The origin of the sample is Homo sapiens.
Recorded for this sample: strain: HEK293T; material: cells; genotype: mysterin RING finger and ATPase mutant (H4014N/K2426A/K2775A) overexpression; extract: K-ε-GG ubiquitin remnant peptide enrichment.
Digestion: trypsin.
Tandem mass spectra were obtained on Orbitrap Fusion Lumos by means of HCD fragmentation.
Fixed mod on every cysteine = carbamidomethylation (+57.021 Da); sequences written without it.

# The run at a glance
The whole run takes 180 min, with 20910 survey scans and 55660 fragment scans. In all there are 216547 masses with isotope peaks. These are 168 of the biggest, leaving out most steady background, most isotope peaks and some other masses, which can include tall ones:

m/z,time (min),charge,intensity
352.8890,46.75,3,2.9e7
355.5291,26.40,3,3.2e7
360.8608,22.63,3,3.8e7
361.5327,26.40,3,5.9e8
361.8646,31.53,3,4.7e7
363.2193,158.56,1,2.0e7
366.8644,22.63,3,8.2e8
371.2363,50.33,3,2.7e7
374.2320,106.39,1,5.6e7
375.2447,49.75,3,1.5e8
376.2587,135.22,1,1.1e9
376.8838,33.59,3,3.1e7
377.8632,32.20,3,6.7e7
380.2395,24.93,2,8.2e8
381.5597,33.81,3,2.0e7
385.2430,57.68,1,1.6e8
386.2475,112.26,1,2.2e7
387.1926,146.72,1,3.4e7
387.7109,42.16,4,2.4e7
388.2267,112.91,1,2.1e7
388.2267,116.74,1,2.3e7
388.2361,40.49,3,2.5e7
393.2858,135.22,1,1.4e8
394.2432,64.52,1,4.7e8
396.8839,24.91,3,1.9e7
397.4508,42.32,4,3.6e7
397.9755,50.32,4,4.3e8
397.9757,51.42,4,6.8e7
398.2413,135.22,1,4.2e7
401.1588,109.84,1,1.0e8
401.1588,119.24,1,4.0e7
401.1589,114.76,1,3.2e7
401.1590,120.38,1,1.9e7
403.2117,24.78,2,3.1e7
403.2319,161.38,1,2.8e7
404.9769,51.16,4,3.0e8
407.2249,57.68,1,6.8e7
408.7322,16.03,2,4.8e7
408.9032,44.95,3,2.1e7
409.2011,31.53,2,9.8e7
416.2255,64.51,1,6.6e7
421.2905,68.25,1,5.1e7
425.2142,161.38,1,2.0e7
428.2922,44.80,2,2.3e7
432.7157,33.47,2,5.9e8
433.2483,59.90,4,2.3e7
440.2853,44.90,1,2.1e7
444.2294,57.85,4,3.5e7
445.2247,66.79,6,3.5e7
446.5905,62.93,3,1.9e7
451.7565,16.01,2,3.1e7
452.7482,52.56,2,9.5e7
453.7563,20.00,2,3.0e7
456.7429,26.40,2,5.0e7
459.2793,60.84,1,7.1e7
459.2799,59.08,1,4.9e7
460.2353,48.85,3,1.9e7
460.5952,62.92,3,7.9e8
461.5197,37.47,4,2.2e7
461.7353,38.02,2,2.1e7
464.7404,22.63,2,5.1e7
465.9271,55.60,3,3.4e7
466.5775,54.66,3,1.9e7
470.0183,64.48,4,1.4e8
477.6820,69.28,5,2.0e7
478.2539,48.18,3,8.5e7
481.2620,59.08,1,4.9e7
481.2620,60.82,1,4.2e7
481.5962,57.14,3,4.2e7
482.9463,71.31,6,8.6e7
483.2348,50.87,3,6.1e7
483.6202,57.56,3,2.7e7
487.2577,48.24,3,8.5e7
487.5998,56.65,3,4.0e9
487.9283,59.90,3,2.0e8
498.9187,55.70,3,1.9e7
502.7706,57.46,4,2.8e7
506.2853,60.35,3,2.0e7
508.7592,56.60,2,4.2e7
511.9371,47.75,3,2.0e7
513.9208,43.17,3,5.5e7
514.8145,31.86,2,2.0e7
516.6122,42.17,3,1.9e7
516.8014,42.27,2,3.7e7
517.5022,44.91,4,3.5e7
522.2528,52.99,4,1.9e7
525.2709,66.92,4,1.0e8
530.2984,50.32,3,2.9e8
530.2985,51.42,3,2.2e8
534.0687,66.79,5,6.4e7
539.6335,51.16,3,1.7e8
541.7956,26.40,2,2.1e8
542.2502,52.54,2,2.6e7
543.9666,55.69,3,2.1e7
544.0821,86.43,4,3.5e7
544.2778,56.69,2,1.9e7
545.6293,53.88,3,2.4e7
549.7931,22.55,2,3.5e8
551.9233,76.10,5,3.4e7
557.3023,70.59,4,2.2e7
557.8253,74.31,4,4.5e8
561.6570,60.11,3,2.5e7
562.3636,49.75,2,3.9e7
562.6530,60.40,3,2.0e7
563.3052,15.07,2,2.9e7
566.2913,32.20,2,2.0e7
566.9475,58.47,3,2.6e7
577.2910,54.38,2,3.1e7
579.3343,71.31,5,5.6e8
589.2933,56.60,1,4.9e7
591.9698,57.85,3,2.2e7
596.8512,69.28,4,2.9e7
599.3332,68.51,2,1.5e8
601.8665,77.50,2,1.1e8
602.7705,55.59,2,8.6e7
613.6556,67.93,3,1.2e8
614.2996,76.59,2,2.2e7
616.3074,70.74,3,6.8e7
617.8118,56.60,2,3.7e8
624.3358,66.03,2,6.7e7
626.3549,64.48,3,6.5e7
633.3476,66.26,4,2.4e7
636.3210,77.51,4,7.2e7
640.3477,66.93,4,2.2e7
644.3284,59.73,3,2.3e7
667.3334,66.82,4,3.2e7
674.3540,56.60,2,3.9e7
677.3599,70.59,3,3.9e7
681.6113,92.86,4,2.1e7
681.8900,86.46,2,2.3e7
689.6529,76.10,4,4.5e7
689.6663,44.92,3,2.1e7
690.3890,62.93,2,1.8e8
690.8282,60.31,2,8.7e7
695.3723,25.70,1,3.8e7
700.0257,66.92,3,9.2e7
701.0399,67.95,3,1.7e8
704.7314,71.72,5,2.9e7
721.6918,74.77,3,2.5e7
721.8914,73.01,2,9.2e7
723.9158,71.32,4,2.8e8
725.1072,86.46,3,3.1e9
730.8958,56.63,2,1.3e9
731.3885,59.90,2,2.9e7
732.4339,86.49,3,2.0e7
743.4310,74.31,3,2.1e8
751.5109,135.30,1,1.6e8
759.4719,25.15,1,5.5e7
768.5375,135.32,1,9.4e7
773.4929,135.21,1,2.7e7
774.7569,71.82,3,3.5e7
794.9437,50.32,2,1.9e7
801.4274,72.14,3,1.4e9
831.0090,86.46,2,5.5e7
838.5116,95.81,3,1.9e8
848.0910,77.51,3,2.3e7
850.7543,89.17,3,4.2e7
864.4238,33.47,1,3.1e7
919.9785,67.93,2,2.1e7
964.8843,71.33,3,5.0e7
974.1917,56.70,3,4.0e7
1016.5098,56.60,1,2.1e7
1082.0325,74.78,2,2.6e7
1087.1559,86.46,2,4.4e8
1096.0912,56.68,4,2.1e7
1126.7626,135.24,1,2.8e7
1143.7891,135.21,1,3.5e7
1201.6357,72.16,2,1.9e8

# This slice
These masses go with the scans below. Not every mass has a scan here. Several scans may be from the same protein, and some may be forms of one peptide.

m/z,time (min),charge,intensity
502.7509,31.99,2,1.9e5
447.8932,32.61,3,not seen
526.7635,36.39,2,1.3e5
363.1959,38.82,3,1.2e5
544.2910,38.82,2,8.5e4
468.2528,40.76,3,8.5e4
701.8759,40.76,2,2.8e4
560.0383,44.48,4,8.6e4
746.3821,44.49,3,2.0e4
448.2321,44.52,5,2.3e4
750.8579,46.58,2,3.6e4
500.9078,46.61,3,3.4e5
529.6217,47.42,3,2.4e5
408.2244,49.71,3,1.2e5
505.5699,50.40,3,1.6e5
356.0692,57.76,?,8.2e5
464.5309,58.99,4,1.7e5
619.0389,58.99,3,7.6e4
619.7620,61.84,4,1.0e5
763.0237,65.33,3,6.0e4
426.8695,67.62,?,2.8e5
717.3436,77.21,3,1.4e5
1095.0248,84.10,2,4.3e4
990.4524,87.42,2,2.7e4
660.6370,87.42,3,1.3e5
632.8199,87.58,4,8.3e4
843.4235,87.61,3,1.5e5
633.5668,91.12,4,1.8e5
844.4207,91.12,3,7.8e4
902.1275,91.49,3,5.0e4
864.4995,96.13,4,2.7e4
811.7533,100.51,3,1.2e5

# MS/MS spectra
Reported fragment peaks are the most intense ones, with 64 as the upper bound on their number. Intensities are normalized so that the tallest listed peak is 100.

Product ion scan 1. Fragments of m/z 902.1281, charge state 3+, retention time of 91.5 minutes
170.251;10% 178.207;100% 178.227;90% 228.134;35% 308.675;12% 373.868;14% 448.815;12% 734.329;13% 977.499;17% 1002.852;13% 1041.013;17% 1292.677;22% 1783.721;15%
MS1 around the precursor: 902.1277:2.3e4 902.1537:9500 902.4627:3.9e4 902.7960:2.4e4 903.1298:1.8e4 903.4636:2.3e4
Interpretation: LNVGGALYYTTMQTLTK(+114.04)QDTMLK [toss-up]
Peak annotations: y7 977.499, y10 1292.677, b2 228.134, b18-NH3++ 1041.013

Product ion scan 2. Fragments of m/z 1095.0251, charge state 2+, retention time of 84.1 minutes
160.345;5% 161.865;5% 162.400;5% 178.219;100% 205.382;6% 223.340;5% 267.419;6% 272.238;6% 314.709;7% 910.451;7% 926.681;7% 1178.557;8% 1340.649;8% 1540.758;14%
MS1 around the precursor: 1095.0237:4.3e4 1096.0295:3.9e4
Interpretation: DAYGK(+114.04)SLSELTFDEIVCK [toss-up]
Peak annotations: y7 910.451, y11 1340.649, y13 1540.758, b10 1178.557

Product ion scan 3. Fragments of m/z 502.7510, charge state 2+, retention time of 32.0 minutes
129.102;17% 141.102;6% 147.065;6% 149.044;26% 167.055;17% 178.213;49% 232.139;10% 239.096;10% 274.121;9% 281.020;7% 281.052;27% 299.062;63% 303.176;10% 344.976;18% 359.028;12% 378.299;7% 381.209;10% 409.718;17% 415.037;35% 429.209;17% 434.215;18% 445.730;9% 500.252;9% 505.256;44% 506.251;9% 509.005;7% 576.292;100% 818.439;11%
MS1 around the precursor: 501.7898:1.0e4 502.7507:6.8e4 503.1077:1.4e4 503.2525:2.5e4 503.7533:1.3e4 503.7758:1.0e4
Interpretation: DAK(+114.04)AAMAGR [near certain]
Peak annotations: y2 232.139, y3 303.176, y4 434.215, y5 505.256, y6 576.292, y7 818.439, y7++ 409.718, b3 429.209, b4 500.252, internal AAM 274.121

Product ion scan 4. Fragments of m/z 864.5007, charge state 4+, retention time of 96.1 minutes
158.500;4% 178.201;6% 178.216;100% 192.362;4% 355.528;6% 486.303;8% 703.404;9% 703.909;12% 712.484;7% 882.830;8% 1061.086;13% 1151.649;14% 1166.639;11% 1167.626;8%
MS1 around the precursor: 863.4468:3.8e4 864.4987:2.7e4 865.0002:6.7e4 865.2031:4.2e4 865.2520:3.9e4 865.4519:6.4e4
Interpretation: NDEELNKLLGRVTIAQGGVLPNIQAVLLPK(+114.04)K [toss-up]; alternatively NDEELNKLLGRVTIAQGGVLPNIQAVLLPKK(+114.04) [long shot]
The doubt is over which residue is modified.
Peak annotations for the leading candidate: y3 486.303, y5 712.484, b20++ 1061.086, b22++ 1166.639

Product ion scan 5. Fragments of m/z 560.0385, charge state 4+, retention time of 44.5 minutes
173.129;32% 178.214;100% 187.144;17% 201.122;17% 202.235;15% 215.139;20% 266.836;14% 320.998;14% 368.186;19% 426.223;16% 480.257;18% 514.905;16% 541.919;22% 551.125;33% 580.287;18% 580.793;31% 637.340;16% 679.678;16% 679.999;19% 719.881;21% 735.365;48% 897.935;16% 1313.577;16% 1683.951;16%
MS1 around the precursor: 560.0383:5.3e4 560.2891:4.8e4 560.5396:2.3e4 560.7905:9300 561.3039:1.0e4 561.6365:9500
Interpretation: TVK(+114.04)HGAGAEISTVHPEQYAK [very likely]
Peak annotations: y6 735.365, y6++ 368.186, y10++ 580.287, y17++ 897.935, y18+++ 679.678, b2 201.122, b5 637.340, a2 173.129

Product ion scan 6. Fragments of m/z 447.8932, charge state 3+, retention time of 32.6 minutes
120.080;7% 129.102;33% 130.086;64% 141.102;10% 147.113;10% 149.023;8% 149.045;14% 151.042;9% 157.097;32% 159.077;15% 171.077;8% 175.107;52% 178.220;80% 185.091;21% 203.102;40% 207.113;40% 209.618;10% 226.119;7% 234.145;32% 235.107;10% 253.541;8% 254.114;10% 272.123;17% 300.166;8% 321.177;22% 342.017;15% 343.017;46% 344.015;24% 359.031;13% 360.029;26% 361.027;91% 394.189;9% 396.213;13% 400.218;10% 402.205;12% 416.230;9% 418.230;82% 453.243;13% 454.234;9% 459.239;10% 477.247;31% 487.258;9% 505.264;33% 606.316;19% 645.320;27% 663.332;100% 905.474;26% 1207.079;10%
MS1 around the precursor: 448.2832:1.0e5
Interpretation: TTSFK(+114.04)GTSPSSK [near certain]
Peak annotations: y1 147.113, y2 234.145, y3 321.177, y4 418.230, y4++ 209.618, y5 505.264, y6 606.316, y7 663.332, y8 905.474, y8++ 453.243, b2 203.102, y1-H2O 129.102, y1-NH3 130.086, y4-H2O 400.218, y5-H2O 487.258, y7-H2O 645.320, b2-H2O 185.091, b3-H2O 272.123, a2 175.107, internal GT 159.077, internal SF-CO 207.113, internal SF 235.107, internal K(+114.04)G 300.166, internal SFK(+114.04)-H2O 459.239, internal SFK(+114.04) 477.247, immonium F 120.080

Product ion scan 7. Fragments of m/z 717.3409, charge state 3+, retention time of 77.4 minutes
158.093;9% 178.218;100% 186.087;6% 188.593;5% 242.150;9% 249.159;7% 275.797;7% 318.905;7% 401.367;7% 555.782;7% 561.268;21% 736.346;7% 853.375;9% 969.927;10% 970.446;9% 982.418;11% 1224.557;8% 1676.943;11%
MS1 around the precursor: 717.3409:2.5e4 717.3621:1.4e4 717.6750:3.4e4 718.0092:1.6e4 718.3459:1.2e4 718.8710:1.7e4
Interpretation: NAENAIEALK(+114.04)EYEPEMGK [very likely]
Peak annotations: y5 561.268, y7 853.375, y8 982.418, y9 1224.557, b2 186.087, a2 158.093

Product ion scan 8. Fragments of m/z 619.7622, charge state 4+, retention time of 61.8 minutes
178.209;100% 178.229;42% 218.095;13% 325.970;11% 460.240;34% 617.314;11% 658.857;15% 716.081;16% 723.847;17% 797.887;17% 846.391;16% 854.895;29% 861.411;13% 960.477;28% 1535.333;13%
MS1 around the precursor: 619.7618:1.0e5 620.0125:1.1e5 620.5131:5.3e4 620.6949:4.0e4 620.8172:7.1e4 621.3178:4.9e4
Interpretation: NMDDYEDFDEK(+114.04)HSIYPSEK [toss-up]
Peak annotations: y4 460.240, y8 960.477, y11++ 723.847, y13++ 854.895, y13-NH3++ 846.391, a2 218.095

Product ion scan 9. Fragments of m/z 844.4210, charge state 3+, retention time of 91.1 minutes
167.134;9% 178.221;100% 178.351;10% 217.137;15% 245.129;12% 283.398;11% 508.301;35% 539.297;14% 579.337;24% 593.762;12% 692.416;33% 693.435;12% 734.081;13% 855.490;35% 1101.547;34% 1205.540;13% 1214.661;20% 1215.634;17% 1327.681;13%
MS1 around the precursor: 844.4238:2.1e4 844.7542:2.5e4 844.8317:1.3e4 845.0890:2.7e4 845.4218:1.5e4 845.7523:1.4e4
Interpretation: MLDEMK(+114.04)DNLLLDMYLAPHVR [very likely]
Peak annotations: y4 508.301, y5 579.337, y6 692.416, y7 855.490, y9 1101.547, b2 245.129, b9-H2O++ 593.762, a2 217.137

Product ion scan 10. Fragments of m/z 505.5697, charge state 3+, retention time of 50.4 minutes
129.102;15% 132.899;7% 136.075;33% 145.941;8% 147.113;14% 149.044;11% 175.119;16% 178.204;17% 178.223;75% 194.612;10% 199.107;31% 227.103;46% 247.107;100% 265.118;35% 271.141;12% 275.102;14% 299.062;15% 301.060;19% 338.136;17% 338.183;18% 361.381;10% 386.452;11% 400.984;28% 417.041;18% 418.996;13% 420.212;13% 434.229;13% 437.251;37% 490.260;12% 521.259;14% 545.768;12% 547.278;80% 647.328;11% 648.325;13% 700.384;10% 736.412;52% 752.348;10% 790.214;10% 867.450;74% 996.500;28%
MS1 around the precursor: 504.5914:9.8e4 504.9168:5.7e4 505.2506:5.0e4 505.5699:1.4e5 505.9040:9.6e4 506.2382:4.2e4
Interpretation: EYEPEMGK(+114.04)VYR [near certain]
Peak annotations: y1 175.119, y2 338.183, y3 437.251, y5 736.412, y6 867.450, y6++ 434.229, y7 996.500, y8++ 547.278, b2-H2O 275.102, a2 265.118, internal EP-CO 199.107, internal EP 227.103, immonium Y 136.075

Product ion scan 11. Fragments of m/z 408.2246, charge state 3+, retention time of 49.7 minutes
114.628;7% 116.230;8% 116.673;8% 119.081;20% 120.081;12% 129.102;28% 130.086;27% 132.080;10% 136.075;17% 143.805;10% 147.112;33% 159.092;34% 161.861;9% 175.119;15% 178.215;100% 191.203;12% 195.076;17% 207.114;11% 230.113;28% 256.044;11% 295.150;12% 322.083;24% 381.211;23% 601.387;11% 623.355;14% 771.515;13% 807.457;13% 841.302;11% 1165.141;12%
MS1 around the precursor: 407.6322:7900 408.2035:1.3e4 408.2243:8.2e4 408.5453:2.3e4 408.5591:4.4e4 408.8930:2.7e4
Interpretation: TQWALK(+114.04)YAK [very likely]
Peak annotations: y1 147.112, y3 381.211, y4 623.355, y6 807.457, b2 230.113, y1-H2O 129.102, y1-NH3 130.086, immonium Y 136.075, immonium W 159.092

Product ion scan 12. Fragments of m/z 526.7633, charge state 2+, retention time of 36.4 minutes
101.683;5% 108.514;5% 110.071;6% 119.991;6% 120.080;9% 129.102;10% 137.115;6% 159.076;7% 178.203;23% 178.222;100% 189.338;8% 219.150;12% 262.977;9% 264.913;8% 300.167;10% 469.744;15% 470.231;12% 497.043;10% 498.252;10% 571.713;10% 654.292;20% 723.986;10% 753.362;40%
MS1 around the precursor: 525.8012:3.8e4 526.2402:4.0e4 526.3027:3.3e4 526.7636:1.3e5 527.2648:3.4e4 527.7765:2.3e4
Interpretation: GK(+114.04)VCFEAK [very likely]
Peak annotations: y5 654.292, y6 753.362, y7++ 498.252, b2 300.167, y1-H2O 129.102, immonium F 120.080

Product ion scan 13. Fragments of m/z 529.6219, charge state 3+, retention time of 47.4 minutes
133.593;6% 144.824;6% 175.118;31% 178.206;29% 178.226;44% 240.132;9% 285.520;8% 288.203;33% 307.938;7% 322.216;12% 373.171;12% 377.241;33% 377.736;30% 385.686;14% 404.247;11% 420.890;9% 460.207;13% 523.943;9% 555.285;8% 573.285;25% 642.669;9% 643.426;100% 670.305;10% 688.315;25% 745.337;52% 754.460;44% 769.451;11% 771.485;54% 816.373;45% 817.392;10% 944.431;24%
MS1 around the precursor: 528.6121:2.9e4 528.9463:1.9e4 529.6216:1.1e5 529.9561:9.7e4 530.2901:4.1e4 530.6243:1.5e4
Interpretation: EVESNGSLQK(+114.04)LIR [likely]
Peak annotations: y1 175.118, y2 288.203, y4 643.426, y4++ 322.216, y5 771.485, b8 816.373, b9 944.431, y5-NH3 754.460, y5-NH3++ 377.736, precursor-NH3+++ 523.943

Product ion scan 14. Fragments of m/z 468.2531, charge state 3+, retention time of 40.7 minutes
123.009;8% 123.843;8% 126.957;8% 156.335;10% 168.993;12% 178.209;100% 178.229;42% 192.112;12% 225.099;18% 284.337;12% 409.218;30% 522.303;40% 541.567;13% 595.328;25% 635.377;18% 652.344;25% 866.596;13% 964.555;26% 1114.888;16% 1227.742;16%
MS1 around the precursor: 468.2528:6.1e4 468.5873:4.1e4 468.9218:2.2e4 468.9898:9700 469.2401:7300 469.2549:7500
Interpretation: VDSHSK(+114.04)ILYAR [near certain]
Peak annotations: y3 409.218, y4 522.303, y7 964.555, y10++ 652.344

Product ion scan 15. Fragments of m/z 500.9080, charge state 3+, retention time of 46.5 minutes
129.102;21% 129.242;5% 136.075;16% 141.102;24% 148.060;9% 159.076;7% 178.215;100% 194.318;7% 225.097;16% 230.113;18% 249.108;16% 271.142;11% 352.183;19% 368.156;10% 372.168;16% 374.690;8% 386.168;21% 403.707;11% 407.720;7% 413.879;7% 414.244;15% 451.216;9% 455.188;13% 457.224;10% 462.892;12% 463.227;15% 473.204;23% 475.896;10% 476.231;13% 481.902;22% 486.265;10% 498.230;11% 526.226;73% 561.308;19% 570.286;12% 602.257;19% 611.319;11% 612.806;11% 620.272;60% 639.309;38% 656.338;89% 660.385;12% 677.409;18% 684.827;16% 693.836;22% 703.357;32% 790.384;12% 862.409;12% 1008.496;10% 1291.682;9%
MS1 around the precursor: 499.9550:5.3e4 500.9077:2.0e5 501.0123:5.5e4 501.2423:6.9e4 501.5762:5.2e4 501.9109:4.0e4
Interpretation: (-17.03)-QREEIK(+114.04)FSHTE [near certain]
Peak annotations: y1 148.060, y2 249.108, y3 386.168, y4 473.204, y5 620.272, y6 862.409, b4 526.226, b5 639.309, y3-H2O 368.156, y4-H2O 455.188, y5-H2O 602.257, a4 498.230, a5 611.319, internal FSH 372.168

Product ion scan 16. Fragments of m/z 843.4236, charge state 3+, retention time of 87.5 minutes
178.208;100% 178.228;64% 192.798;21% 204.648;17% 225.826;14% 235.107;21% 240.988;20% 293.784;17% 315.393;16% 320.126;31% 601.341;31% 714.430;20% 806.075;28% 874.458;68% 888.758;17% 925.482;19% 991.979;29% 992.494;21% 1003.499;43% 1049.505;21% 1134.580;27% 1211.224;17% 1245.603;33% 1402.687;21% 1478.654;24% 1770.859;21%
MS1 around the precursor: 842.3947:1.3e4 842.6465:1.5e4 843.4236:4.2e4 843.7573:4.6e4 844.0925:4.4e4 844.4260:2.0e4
Interpretation: DFGLLHLEQTEK(+114.04)ECLNQLAR [very likely]
Peak annotations: y5 601.341, y6 714.430, y7 874.458, y8 1003.499, y15++ 991.979, b3 320.126, b8 925.482, a2 235.107

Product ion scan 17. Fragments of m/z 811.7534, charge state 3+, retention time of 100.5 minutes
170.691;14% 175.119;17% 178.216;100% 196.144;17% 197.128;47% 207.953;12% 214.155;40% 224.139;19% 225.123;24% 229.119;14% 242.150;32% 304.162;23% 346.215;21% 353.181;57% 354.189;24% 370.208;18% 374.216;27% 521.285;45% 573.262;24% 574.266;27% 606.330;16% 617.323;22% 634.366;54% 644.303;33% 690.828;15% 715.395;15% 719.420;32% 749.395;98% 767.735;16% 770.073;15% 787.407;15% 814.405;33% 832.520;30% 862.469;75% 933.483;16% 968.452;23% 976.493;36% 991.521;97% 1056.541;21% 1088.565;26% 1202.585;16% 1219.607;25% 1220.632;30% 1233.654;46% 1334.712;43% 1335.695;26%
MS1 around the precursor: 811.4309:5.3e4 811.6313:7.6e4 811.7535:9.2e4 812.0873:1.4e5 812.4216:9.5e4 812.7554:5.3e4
Interpretation: QLQIDIDCLTK(+114.04)EIDLFQAR [near certain]
Peak annotations: y1 175.119, y3 374.216, y4 521.285, y5 634.366, y6 749.395, y7 862.469, y8 991.521, y9 1233.654, y9++ 617.323, y10 1334.712, b2 242.150, b3 370.208, y11-H2O++ 715.395, b2-H2O 224.139, b2-NH3 225.123, b3-NH3 353.181, b8-H2O 968.452, a2 214.155, internal ID 229.119

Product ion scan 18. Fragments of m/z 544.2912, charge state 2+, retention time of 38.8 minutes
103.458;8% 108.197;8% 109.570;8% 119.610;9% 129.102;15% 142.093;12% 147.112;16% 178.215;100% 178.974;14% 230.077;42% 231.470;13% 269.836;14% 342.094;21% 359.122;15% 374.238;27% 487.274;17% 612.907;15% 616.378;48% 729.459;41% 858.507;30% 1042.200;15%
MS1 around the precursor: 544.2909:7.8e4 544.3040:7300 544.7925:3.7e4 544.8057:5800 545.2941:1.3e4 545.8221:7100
Interpretation: DNEIK(+114.04)NLK [near certain]
Peak annotations: y1 147.112, y3 374.238, y4 616.378, y5 729.459, y6 858.507, b2 230.077, b3 359.122, y1-H2O 129.102, b3-NH3 342.094

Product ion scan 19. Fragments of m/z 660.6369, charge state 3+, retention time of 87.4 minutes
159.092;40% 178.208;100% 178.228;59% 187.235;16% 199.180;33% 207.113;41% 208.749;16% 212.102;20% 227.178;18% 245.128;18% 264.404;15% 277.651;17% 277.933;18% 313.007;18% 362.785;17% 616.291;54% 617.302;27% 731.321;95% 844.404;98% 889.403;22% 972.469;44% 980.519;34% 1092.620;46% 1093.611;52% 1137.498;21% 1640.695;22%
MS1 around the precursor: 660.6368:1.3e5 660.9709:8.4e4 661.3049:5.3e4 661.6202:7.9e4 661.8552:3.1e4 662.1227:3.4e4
Interpretation: SFK(+114.04)DEWTQLDMFYR [very likely]
Peak annotations: y4 616.291, y5 731.321, y6 844.404, y7 972.469, a2 207.113, immonium W 159.092

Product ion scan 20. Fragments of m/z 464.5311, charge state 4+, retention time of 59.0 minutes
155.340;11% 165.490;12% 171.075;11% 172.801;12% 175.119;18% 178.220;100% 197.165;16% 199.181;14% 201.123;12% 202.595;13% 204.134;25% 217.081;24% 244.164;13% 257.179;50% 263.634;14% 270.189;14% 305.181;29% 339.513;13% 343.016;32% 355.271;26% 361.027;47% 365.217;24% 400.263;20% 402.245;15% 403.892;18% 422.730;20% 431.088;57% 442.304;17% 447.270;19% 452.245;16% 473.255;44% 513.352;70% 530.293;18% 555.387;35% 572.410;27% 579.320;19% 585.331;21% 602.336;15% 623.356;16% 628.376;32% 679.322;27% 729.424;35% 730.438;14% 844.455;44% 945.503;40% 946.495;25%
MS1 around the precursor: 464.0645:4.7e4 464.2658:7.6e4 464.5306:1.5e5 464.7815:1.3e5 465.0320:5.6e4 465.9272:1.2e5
Interpretation: KLISLK(+114.04)ITDTDIRPK [near certain]
Peak annotations: y2 244.164, y3 400.263, y4 513.352, y4++ 257.179, y5 628.376, y6 729.424, y6++ 365.217, y7 844.455, y7++ 422.730, y8 945.503, y8++ 473.255, b3 355.271, b4 442.304, b5 555.387

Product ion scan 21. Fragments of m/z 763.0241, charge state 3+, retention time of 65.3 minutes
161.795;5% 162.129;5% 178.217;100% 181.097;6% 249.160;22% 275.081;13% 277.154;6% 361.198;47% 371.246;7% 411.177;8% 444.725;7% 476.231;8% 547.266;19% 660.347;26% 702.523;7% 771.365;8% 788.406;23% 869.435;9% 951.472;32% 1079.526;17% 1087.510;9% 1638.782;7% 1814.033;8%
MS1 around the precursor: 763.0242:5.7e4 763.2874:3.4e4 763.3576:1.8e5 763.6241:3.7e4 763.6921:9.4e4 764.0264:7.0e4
Interpretation: LYCNVDSNK(+114.04)QYQLADWR [near certain]
Peak annotations: y2 361.198, y3 476.231, y4 547.266, y5 660.347, y6 788.406, y7 951.472, y8 1079.526, b2 277.154, a2 249.160, internal CN 275.081

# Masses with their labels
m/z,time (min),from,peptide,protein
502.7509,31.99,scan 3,DAK(+114.04)AAMAGR,AASDHPPT
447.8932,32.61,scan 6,TTSFK(+114.04)GTSPSSK,KCTD10
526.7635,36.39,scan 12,GK(+114.04)VCFEAK,HNRNPUL2
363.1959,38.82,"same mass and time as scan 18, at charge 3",DNEIK(+114.04)NLK,DZIP3
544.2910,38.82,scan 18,DNEIK(+114.04)NLK,DZIP3
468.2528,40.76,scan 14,VDSHSK(+114.04)ILYAR,GPS1
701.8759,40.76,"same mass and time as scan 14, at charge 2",VDSHSK(+114.04)ILYAR,GPS1
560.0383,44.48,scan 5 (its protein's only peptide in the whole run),TVK(+114.04)HGAGAEISTVHPEQYAK,PIP4K2C (rests on one peptide)
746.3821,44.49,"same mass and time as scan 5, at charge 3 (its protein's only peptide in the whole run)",TVK(+114.04)HGAGAEISTVHPEQYAK,PIP4K2C (rests on one peptide)
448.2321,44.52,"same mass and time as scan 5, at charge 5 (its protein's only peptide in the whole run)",TVK(+114.04)HGAGAEISTVHPEQYAK,PIP4K2C (rests on one peptide)
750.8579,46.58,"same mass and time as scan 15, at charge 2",(-17.03)-QREEIK(+114.04)FSHTE,MFSD1
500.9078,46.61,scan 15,(-17.03)-QREEIK(+114.04)FSHTE,MFSD1
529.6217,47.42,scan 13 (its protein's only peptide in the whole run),EVESNGSLQK(+114.04)LIR (uncertain),"CAPN2, if the peptide is right (rests on one peptide)"
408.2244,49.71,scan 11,TQWALK(+114.04)YAK,HNRNPUL2
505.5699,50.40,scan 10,EYEPEMGK(+114.04)VYR,ATP2A2 (or a close relative)
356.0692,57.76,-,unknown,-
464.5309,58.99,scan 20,KLISLK(+114.04)ITDTDIRPK,DZIP3
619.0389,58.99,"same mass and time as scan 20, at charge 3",KLISLK(+114.04)ITDTDIRPK,DZIP3
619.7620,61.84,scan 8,NMDDYEDFDEK(+114.04)HSIYPSEK (uncertain),"LMBRD2, if the peptide is right"
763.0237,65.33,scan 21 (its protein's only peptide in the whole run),LYCNVDSNK(+114.04)QYQLADWR,EXOSC10 (rests on one peptide)
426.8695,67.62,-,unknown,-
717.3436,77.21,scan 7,NAENAIEALK(+114.04)EYEPEMGK,ATP2A2 (or a close relative)
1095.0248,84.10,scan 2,DAYGK(+114.04)SLSELTFDEIVCK (uncertain),"DZIP3, if the peptide is right"
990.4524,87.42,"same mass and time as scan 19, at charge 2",SFK(+114.04)DEWTQLDMFYR,AASDHPPT
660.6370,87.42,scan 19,SFK(+114.04)DEWTQLDMFYR,AASDHPPT
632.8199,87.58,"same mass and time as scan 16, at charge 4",DFGLLHLEQTEK(+114.04)ECLNQLAR,DZIP3
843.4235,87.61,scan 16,DFGLLHLEQTEK(+114.04)ECLNQLAR,DZIP3
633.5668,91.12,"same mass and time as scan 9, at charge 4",MLDEMK(+114.04)DNLLLDMYLAPHVR,GPS1
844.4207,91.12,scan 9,MLDEMK(+114.04)DNLLLDMYLAPHVR,GPS1
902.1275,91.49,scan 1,LNVGGALYYTTMQTLTK(+114.04)QDTMLK (uncertain),"KCTD10, if the peptide is right"
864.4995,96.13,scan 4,NDEELNKLLGRVTIAQGGVLPNIQAVLLPK(+114.04)K (only a guess),"H2AC4 (or a close relative), if the peptide is right"
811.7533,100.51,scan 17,QLQIDIDCLTK(+114.04)EIDLFQAR,TAB2

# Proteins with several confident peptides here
- Scans 3 and 19: 2 peptides of L-aminoadipate-semialdehyde dehydrogenase-phosphopantetheinyl transferase (AASDHPPT, Q9NRN7). These scans cover residues 56-64 and 162-175 of its 309 residues.
- Scans 7 and 10: 2 peptides of Sarcoplasmic/endoplasmic reticulum calcium ATPase 2 (ATP2A2, P16615). These scans cover residues 111-131 of its 1042 residues. Each could also come from a close relative.
- Scans 9 and 14: 2 peptides of COP9 signalosome complex subunit 1 (GPS1, Q13098). These scans cover residues 344-363 and 417-427 of its 491 residues.
- Scans 11 and 12: 2 peptides of Heterogeneous nuclear ribonucleoprotein U-like protein 2 (HNRNPUL2, Q1KMD3). These scans cover residues 290-297 and 466-474 of its 747 residues.
- Scans 16, 18 and 20: 3 peptides of E3 ubiquitin-protein ligase DZIP3 (DZIP3, Q86Y13). These scans cover residues 358-372, 817-824 and 872-891 of its 1208 residues. Scan 2 may belong here too.